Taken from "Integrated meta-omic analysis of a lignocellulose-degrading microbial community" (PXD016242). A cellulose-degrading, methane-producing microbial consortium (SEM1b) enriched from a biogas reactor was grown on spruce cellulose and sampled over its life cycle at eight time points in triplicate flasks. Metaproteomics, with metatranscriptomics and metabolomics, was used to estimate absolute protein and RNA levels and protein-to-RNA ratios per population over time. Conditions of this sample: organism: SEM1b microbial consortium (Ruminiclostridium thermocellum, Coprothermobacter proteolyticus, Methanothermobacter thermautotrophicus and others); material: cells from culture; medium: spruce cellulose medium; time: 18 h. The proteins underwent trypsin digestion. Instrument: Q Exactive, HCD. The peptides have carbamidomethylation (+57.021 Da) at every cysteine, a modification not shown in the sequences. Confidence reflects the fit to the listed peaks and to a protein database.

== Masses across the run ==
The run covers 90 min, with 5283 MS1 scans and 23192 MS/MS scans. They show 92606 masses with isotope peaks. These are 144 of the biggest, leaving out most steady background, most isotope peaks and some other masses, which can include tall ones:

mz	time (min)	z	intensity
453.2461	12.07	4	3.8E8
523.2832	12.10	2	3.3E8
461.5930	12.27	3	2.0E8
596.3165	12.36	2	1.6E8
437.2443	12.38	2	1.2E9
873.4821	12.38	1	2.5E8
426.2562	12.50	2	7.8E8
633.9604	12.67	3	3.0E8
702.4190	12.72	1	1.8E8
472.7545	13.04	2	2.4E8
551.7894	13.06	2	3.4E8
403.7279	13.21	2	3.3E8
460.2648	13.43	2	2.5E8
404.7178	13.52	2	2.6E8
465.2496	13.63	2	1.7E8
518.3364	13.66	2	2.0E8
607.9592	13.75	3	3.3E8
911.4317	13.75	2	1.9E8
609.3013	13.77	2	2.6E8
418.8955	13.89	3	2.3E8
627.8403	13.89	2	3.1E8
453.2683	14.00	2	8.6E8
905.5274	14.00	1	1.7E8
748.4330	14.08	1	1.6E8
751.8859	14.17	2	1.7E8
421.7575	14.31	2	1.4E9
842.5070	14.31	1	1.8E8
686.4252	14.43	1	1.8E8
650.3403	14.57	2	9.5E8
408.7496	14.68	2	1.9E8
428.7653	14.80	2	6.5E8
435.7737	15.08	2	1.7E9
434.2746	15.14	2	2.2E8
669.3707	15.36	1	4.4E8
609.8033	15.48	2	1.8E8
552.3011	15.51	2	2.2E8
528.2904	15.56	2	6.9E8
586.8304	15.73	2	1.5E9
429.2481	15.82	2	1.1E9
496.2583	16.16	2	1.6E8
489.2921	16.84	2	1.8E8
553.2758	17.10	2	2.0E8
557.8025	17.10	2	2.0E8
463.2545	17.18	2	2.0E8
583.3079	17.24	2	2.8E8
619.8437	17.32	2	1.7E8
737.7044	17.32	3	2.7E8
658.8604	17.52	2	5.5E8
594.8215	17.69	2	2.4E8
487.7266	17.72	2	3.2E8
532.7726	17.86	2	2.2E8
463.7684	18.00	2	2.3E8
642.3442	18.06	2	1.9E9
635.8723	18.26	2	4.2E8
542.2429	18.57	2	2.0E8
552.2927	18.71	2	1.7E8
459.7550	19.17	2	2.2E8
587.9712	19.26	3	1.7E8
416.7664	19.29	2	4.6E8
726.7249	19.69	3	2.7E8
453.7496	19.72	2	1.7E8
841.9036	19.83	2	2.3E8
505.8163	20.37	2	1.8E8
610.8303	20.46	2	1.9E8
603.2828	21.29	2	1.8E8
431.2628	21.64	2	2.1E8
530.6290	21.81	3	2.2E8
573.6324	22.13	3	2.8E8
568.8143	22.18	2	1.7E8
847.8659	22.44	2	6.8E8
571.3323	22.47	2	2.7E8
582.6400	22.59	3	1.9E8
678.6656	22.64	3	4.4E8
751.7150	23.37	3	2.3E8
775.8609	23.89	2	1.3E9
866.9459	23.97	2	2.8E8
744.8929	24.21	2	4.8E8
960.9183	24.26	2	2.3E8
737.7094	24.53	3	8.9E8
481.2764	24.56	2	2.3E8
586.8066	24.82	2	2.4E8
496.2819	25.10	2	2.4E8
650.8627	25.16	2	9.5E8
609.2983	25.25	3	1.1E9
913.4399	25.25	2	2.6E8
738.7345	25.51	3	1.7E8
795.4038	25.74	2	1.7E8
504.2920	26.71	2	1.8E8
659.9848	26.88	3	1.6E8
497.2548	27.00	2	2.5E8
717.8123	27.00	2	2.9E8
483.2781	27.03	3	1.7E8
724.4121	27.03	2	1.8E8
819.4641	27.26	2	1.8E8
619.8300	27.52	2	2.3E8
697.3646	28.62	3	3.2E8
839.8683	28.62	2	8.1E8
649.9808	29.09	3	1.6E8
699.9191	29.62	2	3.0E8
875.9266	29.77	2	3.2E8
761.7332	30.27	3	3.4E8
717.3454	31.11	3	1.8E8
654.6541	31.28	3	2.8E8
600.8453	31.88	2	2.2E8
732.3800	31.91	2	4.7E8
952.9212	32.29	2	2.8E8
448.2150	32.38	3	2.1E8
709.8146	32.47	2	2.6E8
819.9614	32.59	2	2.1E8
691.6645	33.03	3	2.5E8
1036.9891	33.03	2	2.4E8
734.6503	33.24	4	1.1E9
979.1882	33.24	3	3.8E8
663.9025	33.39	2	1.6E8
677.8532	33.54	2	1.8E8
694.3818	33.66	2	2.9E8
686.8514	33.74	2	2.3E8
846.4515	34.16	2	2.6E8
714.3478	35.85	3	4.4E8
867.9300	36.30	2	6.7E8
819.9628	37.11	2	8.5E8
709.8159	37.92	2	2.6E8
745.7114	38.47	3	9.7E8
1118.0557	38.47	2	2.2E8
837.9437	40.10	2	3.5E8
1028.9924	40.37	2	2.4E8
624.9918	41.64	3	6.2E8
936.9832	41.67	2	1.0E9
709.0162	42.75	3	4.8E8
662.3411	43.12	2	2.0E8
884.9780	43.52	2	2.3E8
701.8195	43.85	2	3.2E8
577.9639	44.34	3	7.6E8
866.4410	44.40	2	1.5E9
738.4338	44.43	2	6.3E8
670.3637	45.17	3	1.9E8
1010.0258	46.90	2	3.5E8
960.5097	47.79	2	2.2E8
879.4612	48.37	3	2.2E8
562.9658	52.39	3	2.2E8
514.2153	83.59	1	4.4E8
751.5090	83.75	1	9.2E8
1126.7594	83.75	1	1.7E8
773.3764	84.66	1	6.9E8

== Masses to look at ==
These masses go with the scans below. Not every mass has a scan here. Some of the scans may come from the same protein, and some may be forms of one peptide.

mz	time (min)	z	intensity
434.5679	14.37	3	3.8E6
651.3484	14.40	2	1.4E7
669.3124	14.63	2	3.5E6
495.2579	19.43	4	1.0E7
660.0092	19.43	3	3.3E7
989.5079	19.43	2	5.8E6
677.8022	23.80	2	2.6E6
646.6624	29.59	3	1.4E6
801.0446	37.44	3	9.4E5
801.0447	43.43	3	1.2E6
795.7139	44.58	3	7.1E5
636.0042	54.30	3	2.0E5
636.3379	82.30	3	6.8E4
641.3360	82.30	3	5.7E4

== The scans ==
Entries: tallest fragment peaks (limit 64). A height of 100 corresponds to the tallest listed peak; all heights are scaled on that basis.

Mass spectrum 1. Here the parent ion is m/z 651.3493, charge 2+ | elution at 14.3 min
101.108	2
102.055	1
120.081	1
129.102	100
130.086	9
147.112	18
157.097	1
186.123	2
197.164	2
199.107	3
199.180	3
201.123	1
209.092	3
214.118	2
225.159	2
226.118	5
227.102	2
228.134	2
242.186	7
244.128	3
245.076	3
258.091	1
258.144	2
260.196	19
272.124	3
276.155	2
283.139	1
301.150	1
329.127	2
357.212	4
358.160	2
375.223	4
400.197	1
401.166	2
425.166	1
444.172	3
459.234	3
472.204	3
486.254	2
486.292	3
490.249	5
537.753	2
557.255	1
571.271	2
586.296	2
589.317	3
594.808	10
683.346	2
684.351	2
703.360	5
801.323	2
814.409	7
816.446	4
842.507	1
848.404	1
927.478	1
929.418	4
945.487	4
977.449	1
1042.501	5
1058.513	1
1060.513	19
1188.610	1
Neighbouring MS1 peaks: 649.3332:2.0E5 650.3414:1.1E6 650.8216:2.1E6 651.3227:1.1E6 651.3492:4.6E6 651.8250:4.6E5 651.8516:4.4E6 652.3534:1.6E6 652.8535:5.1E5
Possible peptides: {"IKDELNVDDIK": "99%"}
From: Aspartokinase (Cthe_1375, A3DF78, Acetivibrio thermocellus)
Ion assignments: 101.108 is imm K; 102.055 is imm E; 129.102 is y1-H2O+; 130.086 is y1-NH3+; 147.112 is y1+; 225.159 is b2-NH3+; 242.186 is b2+; 260.196 is y2+; 357.212 is b3+; 358.160 is int. DEL; 375.223 is y3+; 444.172 is int. NVDD; 472.204 is int. DELN; 486.254 is b4+; 490.249 is y4+; 586.296 is y10-NH3++; 589.317 is y5+; 594.808 is y10++; 703.360 is y6+; 816.446 is y7+; 927.478 is b8+; 945.487 is y8+; 1042.501 is b9+; 1060.513 is y9+; 1188.610 is y10+

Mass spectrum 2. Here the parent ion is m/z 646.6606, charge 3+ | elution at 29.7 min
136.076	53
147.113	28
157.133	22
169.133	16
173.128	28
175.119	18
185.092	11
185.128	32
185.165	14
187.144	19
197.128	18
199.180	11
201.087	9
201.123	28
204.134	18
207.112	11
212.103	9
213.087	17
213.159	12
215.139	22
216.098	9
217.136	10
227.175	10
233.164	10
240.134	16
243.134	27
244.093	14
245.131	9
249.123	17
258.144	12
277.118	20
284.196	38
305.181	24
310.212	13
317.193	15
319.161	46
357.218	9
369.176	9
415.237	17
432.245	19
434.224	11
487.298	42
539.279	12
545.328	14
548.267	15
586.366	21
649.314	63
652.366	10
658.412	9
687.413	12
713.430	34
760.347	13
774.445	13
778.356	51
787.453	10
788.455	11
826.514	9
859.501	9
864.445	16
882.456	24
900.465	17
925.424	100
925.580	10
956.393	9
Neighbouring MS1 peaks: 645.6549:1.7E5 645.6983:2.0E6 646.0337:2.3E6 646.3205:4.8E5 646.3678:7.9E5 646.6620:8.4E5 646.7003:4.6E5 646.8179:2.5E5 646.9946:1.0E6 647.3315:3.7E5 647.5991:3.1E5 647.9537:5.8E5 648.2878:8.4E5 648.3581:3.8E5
Possible peptides: {"ALVMIVGEGM[Oxidation]M[Oxidation]STVGIAAR": "85%"}
From: Aspartokinase (Cthe_1375, A3DF78, Acetivibrio thermocellus)
Ion assignments: 157.133 is a2+; 175.119 is y1+; 185.128 is b2+; 284.196 is b3+; 317.193 is y3+; 415.237 is b4+; 487.298 is y5+; 586.366 is y6+; 687.413 is y7+; 774.445 is y8+

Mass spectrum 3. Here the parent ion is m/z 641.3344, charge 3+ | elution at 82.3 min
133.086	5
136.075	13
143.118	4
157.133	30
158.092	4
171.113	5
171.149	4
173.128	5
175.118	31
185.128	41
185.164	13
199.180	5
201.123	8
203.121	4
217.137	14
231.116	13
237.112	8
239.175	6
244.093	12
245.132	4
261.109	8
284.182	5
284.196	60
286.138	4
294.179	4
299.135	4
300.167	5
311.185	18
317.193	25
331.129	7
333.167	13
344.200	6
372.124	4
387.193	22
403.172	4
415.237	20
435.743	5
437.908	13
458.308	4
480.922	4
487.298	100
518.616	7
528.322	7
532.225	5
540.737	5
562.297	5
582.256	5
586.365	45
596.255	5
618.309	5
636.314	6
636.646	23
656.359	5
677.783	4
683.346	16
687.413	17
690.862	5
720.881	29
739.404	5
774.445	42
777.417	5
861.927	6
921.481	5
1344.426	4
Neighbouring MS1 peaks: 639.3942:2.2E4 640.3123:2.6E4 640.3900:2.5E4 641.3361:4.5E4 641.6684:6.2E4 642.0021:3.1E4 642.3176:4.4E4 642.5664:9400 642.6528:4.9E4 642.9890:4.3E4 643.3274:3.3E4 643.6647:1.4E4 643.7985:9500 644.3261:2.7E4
Against scan 2, this peptide measures about 15.98 Da lighter. Shared peaks include scan 2's b3+, b4+, y1+, y3+, y5+, y6+, y7+ and y8+.
Possible peptides: {"ALVMIVGEGMM[Oxidation]STVGIAAR": "95%"}
From: Aspartokinase (Cthe_1375, A3DF78, Acetivibrio thermocellus)
Ion assignments: 143.118 is int. GI-CO; 157.133 is a2+; 158.092 is y1-NH3+; 171.113 is int. GI; 173.128 is int. TV-CO; 175.118 is y1+; 185.128 is b2+; 201.123 is int. TV; 203.121 is int. VM-CO; 217.137 is int. MI-CO; 231.116 is int. VM; 244.093 is int. GEG; 245.132 is int. MI; 284.196 is b3+; 286.138 is int. VGE; 300.167 is y3-NH3+; 317.193 is y3+; 344.200 is int. LVM; 415.237 is b4+; 487.298 is y5+; 528.322 is b5+; 586.365 is y6+; 687.413 is y7+; 774.445 is y8+; 921.481 is y9+

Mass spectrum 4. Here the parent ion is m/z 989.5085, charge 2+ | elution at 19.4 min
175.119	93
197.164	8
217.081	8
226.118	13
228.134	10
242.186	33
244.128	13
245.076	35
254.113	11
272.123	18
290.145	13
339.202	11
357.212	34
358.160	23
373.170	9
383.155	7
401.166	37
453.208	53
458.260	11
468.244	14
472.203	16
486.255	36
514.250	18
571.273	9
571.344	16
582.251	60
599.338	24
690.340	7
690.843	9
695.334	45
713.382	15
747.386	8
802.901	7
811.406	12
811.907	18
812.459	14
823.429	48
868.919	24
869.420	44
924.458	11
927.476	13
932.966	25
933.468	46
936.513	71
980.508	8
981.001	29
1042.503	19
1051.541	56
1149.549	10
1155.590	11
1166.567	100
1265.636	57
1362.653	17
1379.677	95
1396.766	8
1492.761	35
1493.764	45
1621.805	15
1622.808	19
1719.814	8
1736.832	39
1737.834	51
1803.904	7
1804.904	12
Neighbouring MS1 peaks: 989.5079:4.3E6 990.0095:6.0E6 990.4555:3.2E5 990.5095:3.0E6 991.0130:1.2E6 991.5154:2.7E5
Compared with scan 1, this peptide measures about 676.32 Da heavier. Shared peaks include scan 1's b2+, b3+, b4+, b8+ and b9+. Shifted by that mass: scan 1's y1+ to 823.429 (y6+ here), y2+ to 936.513 (y7+ here), y3+ to 1051.541 (y8+ here), y4+ to 1166.567 (y9+ here), y5+ to 1265.636 (y10+ here).
Possible peptides: {"IKDELNVDDIKIEYDR": "99%"}
From: Aspartokinase (Cthe_1375, A3DF78, Acetivibrio thermocellus)
Ion assignments: 175.119 is y1+; 217.081 is int. DE-CO; 228.134 is int. LN; 242.186 is b2+; 244.128 is int. KD; 245.076 is int. DE; 290.145 is y2+; 339.202 is b3-H2O+; 357.212 is b3+; 358.160 is int. DEL; 373.170 is int. KDE; 453.208 is y3+; 458.260 is a4+; 468.244 is b4-H2O+; 472.203 is int. DELN; 486.255 is b4+; 571.344 is a5+; 582.251 is y4+; 599.338 is b5+; 690.340 is y11++; 690.843 is y11++ isotope; 695.334 is y5+; 713.382 is b6+; 811.406 is y13++; 811.907 is y13++ isotope; 823.429 is y6+; 868.919 is y14++; 869.420 is y14++ isotope; 924.458 is y15-NH3++; 927.476 is b8+; 932.966 is y15++; 933.468 is y15++ isotope; 936.513 is y7+; 980.508 is precursor-H2O++; 981.001 is precursor-NH3++; 1042.503 is b9+; 1051.541 is y8+; 1149.549 is y9-NH3+; 1155.590 is b10+; 1166.567 is y9+; 1265.636 is y10+; 1362.653 is y11-NH3+; 1379.677 is y11+; 1396.766 is b12+; 1492.761 is y12+; 1493.764 is y12+ isotope; 1621.805 is y13+; 1622.808 is y13+ isotope; 1719.814 is y14-NH3+; 1736.832 is y14+; 1737.834 is y14+ isotope; 1803.904 is b15+; 1804.904 is b15+ isotope

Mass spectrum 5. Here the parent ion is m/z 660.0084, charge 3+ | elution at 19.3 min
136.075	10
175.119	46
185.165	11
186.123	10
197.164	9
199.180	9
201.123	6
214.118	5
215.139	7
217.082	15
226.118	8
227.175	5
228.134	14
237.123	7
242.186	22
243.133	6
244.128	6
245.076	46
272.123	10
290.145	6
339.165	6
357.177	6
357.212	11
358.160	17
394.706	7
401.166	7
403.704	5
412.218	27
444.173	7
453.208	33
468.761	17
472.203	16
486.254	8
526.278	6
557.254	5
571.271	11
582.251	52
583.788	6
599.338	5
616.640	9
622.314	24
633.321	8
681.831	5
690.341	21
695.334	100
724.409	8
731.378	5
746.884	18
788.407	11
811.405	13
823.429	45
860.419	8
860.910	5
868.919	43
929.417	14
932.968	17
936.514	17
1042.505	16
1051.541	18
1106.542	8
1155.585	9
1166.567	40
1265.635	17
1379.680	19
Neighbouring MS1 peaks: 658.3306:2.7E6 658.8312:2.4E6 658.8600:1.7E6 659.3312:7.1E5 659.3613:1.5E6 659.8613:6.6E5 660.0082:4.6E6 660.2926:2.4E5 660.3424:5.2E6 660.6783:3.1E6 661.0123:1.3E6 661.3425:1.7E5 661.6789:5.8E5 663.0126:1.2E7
Same neutral mass as scan 4, at another charge and at about the same time. Recurring here: that scan's y8+, y9+, y10+, y11+, y11++, y13++, y14++ and y15++.
Possible peptides: {"IKDELNVDDIKIEYDR": "99%"}
From: Aspartokinase (Cthe_1375, A3DF78, Acetivibrio thermocellus)
Ion assignments: 136.075 is imm Y; 175.119 is y1+; 186.123 is int. NV-CO; 214.118 is int. NV; 215.139 is int. EL-CO; 217.082 is int. DE-CO; 228.134 is int. LN; 242.186 is b2+; 243.133 is int. EL; 244.128 is int. KD; 245.076 is int. DE; 290.145 is y2+; 339.165 is y5-H2O++; 357.177 is int. ELN; 357.212 is b3+; 358.160 is int. DEL; 403.704 is y6-NH3++; 412.218 is y6++; 444.173 is int. NVDD; 453.208 is y3+; 468.761 is y7++; 472.203 is int. DELN; 486.254 is b4+; 526.278 is y8++; 582.251 is y4+; 583.788 is y9++; 599.338 is b5+; 622.314 is y15+++; 633.321 is y10++; 681.831 is y11-NH3++; 690.341 is y11++; 695.334 is y5+; 746.884 is y12++; 811.405 is y13++; 823.429 is y6+; 868.919 is y14++; 932.968 is y15++; 936.514 is y7+; 1042.505 is b9+; 1051.541 is y8+; 1155.585 is b10+; 1166.567 is y9+; 1265.635 is y10+; 1379.680 is y11+

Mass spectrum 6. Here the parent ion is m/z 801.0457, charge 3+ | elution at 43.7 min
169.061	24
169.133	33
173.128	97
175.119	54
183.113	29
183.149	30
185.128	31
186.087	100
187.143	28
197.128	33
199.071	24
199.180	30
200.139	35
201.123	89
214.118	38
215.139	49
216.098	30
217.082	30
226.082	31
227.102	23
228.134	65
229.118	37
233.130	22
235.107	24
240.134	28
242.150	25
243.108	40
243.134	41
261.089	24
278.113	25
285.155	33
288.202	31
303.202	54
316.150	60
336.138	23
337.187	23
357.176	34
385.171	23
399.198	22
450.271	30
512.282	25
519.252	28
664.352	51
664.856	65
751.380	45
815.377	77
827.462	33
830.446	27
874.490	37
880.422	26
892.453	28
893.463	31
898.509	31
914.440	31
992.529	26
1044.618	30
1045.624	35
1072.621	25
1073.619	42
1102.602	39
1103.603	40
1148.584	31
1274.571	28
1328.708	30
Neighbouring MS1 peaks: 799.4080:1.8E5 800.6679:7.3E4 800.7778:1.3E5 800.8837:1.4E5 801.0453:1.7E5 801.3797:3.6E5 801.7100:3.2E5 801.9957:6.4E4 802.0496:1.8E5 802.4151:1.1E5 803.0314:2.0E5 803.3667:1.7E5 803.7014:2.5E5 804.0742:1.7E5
Possible peptides: {"ANVNIEMINQGSSEVSM[Oxidation]MFGVK": "55%", "ANVNIEMINQGSSEVSMM[Oxidation]FGVK": "35%"}
These differ only in where the modification sits.
From: Aspartokinase (Cthe_1375, A3DF78, Acetivibrio thermocellus)
Ion assignments (best match): 169.061 is b2-NH3+; 186.087 is b2+; 285.155 is b3+; 303.202 is y3+; 399.198 is b4+; 450.271 is y4+; 512.282 is b5+; 751.380 is y7-CH4SO+; 815.377 is y7+; 914.440 is y8+; 1274.571 is y12+

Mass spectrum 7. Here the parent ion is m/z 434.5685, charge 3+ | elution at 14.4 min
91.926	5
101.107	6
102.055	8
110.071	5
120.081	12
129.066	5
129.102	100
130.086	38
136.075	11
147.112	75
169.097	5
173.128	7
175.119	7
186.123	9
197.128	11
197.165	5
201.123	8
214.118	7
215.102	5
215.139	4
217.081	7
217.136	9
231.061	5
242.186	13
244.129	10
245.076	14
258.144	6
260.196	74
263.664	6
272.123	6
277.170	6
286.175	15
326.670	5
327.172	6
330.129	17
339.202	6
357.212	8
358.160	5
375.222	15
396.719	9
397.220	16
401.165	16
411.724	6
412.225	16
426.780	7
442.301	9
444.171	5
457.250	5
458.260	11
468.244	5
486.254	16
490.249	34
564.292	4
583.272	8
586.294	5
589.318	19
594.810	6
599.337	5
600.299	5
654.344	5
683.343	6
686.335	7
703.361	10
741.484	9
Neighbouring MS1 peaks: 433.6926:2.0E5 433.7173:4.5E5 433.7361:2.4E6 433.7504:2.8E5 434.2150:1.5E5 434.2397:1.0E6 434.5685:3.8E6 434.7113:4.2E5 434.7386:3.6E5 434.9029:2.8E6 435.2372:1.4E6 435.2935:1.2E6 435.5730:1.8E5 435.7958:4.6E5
The same neutral mass as scan 1, at another charge and at about the same time. Recurring here: that scan's b4+, y1+, y2+, y3+, y4+, y5+, y6+ and y10++.
Possible peptides: {"IKDELNVDDIK": "99%"}
From: Aspartokinase (Cthe_1375, A3DF78, Acetivibrio thermocellus)
Ion assignments: 101.107 is imm K; 102.055 is imm E; 129.102 is y1-H2O+; 130.086 is y1-NH3+; 147.112 is y1+; 186.123 is int. NV-CO; 214.118 is int. NV; 215.102 is int. VD; 217.081 is int. DE-CO; 231.061 is int. DD; 242.186 is b2+; 244.129 is int. KD; 245.076 is int. DE; 260.196 is y2+; 330.129 is int. VDD; 339.202 is b3-H2O+; 357.212 is b3+; 358.160 is int. DEL; 375.222 is y3+; 444.171 is int. NVDD; 458.260 is a4+; 468.244 is b4-H2O+; 486.254 is b4+; 490.249 is y4+; 586.294 is y10-NH3++; 589.318 is y5+; 594.810 is y10++; 599.337 is b5+; 686.335 is y6-NH3+; 703.361 is y6+

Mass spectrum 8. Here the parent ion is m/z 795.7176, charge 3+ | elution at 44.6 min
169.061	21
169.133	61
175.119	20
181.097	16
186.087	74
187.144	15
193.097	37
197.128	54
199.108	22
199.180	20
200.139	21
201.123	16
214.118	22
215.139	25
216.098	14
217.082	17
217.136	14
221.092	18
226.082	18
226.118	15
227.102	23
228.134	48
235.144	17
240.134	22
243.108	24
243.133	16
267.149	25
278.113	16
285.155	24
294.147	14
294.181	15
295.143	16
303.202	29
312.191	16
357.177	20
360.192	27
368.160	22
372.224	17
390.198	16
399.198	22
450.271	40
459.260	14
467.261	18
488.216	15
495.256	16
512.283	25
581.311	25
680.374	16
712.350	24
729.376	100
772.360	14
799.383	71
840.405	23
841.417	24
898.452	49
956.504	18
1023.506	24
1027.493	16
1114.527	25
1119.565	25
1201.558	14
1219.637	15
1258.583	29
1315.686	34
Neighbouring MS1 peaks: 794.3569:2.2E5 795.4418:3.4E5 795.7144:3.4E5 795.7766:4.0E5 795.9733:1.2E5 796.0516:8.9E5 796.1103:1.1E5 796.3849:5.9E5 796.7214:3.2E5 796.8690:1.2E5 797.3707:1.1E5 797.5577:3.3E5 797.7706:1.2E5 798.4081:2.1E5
Possible peptides: {"ANVNIEMINQGSSEVSMMFGVK": "90%"}
From: Aspartokinase (Cthe_1375, A3DF78, Acetivibrio thermocellus)
Ion assignments: 169.061 is b2-NH3+; 186.087 is b2+; 285.155 is b3+; 303.202 is y3+; 357.177 is int. NIE; 399.198 is b4+; 450.271 is y4+; 488.216 is int. NIEM; 495.256 is b5-NH3+; 512.283 is b5+; 581.311 is y5+; 712.350 is y6+; 772.360 is b7+; 799.383 is y7+; 898.452 is y8+; 1027.493 is y9+; 1114.527 is y10+; 1201.558 is y11+; 1258.583 is y12+

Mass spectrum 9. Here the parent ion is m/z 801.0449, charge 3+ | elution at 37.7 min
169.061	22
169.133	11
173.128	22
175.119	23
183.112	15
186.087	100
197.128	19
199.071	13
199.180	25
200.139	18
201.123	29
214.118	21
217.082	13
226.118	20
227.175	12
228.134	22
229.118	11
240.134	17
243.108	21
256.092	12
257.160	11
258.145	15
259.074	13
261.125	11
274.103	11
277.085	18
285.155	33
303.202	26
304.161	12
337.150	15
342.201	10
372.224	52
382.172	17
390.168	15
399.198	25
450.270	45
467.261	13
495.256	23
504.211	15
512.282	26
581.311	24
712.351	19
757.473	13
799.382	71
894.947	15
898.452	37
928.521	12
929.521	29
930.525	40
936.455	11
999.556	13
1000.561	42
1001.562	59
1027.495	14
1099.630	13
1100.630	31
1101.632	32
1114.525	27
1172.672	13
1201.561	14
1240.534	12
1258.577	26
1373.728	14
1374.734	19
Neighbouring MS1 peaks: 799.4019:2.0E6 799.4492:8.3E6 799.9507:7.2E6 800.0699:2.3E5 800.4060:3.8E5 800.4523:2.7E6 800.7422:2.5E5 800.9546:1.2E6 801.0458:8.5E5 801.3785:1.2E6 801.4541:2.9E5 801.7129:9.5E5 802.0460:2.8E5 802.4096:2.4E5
Compared with scan 8, the neutral mass is about 15.98 Da heavier. Recurring here: scan 8's y5+, y6+, y7+, y8+, y9+, y10+, y11+ and y12+.
Possible peptides: {"ANVNIEM[Oxidation]INQGSSEVSMMFGVK": "99%"}
From: Aspartokinase (Cthe_1375, A3DF78, Acetivibrio thermocellus)
Ion assignments: 169.061 is b2-NH3+; 186.087 is b2+; 257.160 is a3+; 285.155 is b3+; 303.202 is y3+; 382.172 is b4-NH3+; 390.168 is int. IEM[Oxidation]; 399.198 is b4+; 450.270 is y4+; 495.256 is b5-NH3+; 504.211 is int. NIEM[Oxidation]; 512.282 is b5+; 581.311 is y5+; 712.351 is y6+; 799.382 is y7+; 898.452 is y8+; 1027.495 is y9+; 1114.525 is y10+; 1201.561 is y11+; 1258.577 is y12+

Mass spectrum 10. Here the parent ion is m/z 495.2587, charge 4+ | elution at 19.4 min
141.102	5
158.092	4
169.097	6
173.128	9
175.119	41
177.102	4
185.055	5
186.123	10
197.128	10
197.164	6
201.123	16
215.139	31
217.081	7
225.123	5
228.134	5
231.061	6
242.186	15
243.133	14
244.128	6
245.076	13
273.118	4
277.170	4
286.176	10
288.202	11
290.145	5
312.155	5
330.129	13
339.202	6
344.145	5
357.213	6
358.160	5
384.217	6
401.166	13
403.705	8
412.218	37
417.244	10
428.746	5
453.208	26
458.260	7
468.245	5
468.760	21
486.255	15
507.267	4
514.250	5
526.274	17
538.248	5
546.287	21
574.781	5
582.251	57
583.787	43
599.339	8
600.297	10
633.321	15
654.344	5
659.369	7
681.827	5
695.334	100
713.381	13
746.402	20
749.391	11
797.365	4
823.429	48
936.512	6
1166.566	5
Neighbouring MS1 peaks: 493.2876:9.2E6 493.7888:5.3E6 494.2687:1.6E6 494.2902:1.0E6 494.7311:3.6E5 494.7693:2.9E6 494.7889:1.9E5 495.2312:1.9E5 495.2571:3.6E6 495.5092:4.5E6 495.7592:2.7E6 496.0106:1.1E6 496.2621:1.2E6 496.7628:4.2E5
The same neutral mass as scan 5, in a different charge state and at about the same time. Shared peaks include that scan's y6+, y6++, y7+, y7++, y8++, y9+, y9++ and y10++.
Possible peptides: {"IKDELNVDDIKIEYDR": "99%"}
From: Aspartokinase (Cthe_1375, A3DF78, Acetivibrio thermocellus)
Ion assignments: 158.092 is y1-NH3+; 175.119 is y1+; 215.139 is int. EL-CO; 217.081 is int. DE-CO; 225.123 is int. EL-H2O; 228.134 is int. LN; 231.061 is int. DD; 242.186 is b2+; 243.133 is int. EL; 244.128 is int. KD; 245.076 is int. DE; 273.118 is y2-NH3+; 290.145 is y2+; 330.129 is int. VDD; 339.202 is b3-H2O+; 344.145 is int. DDI; 357.213 is b3+; 358.160 is int. DEL; 403.705 is y6-NH3++; 412.218 is y6++; 453.208 is y3+; 458.260 is a4+; 468.245 is b4-H2O+; 468.760 is y7++; 486.255 is b4+; 526.274 is y8++; 574.781 is y9-H2O++; 582.251 is y4+; 583.787 is y9++; 599.339 is b5+; 633.321 is y10++; 681.827 is y11-NH3++; 695.334 is y5+; 713.381 is b6+; 823.429 is y6+; 936.512 is y7+; 1166.566 is y9+

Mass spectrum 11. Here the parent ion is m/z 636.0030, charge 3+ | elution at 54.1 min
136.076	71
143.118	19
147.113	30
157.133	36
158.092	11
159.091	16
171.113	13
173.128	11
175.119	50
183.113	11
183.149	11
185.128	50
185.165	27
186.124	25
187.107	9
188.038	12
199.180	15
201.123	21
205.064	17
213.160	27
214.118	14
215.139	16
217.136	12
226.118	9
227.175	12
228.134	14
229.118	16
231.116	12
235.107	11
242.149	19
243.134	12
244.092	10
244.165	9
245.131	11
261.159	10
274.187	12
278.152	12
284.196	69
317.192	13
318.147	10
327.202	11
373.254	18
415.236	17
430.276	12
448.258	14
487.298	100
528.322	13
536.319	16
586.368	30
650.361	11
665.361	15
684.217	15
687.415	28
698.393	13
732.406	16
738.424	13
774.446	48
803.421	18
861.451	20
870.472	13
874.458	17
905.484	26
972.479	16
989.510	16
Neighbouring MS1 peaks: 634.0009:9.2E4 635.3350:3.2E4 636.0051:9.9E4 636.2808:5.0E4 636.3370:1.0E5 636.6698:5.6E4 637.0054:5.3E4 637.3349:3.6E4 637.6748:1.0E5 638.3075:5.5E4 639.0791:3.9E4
Compared with scan 3, this peptide measures about 15.99 Da lighter. Shared peaks include that scan's b4+, b5+, y1+, y3+, y5+, y6+, y7+ and y8+. Shifted by that mass: scan 3's y9+ to 905.484.
Possible peptides: {"ALVMIVGEGMMSTVGIAAR": "99%"}
From: Aspartokinase (Cthe_1375, A3DF78, Acetivibrio thermocellus)
Ion assignments: 143.118 is int. GI-CO; 157.133 is a2+; 158.092 is y1-NH3+; 171.113 is int. GI; 173.128 is int. TV-CO; 175.119 is y1+; 183.113 is int. TV-H2O; 185.128 is b2+; 185.165 is int. LV-CO; 201.123 is int. TV; 213.160 is int. LV; 217.136 is int. MI-CO; 231.116 is int. VM; 242.149 is int. GIA; 244.092 is int. GEG; 245.131 is int. MI; 284.196 is b3+; 317.192 is y3+; 415.236 is b4+; 430.276 is y4+; 487.298 is y5+; 528.322 is b5+; 586.368 is y6+; 687.415 is y7+; 774.446 is y8+; 870.472 is b9+; 905.484 is y9+

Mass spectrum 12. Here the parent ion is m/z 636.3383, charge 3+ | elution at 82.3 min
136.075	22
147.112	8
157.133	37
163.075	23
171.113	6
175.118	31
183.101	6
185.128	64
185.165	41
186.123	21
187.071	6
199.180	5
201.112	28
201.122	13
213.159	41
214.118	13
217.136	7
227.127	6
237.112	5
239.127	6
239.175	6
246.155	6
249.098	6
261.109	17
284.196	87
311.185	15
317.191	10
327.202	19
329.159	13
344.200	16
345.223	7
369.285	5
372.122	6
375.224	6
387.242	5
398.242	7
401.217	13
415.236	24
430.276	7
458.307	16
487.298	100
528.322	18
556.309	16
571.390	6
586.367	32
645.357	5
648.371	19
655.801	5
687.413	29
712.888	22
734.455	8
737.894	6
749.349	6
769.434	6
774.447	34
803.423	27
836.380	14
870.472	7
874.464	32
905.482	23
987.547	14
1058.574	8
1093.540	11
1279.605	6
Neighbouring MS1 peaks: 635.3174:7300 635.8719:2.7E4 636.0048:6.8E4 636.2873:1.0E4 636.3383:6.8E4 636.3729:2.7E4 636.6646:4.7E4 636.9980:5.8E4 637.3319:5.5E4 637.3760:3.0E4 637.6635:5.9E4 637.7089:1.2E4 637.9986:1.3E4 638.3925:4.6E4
Possible peptides: {"ALVMIVGEGMMSTVGIAAR via the M+1 peak": "99%"}
From: Aspartokinase (Cthe_1375, A3DF78, Acetivibrio thermocellus)
Ion assignments: 157.133 is a2+; 171.113 is int. GI; 175.118 is y1+; 185.128 is b2+; 185.165 is int. LV-CO; 187.071 is int. GE; 201.122 is int. TV; 213.159 is int. LV; 246.155 is y2+; 284.196 is b3+; 317.191 is y3+; 344.200 is int. LVM; 387.242 is a4+; 415.236 is b4+; 430.276 is y4+; 487.298 is y5+; 528.322 is b5+; 586.367 is y6+; 687.413 is y7+; 774.447 is y8+; 870.472 is b9+; 905.482 is y9+; 1093.540 is y11+; 1279.605 is y13+

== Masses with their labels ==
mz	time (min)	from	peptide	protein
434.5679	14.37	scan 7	IKDELNVDDIK	Aspartokinase (A3DF78)
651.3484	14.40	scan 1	IKDELNVDDIK	Aspartokinase (A3DF78)
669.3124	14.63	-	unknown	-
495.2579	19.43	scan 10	IKDELNVDDIKIEYDR	Aspartokinase (A3DF78)
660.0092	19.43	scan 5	IKDELNVDDIKIEYDR	Aspartokinase (A3DF78)
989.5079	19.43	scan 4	IKDELNVDDIKIEYDR	Aspartokinase (A3DF78)
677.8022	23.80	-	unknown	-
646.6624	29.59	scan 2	ALVMIVGEGM[Oxidation]M[Oxidation]STVGIAAR	Aspartokinase (A3DF78)
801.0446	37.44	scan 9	ANVNIEM[Oxidation]INQGSSEVSMMFGVK	Aspartokinase (A3DF78)
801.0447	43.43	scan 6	ANVNIEMINQGSSEVSM[Oxidation]MFGVK (site uncertain)	Aspartokinase (A3DF78)
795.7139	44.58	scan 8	ANVNIEMINQGSSEVSMMFGVK	Aspartokinase (A3DF78)
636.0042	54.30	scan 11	ALVMIVGEGMMSTVGIAAR	Aspartokinase (A3DF78)
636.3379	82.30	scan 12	ALVMIVGEGMMSTVGIAAR via the M+1 peak	Aspartokinase (A3DF78)
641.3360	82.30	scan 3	ALVMIVGEGMM[Oxidation]STVGIAAR	Aspartokinase (A3DF78)

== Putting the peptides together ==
- Scans 1, 2, 3, 4, 5, 6, 7, 8, 9, 10, 11 and 12: 4 peptides of Aspartokinase (Cthe_1375, A3DF78, Acetivibrio thermocellus). These scans cover residues 369-403 and 411-432 of its 449 residues.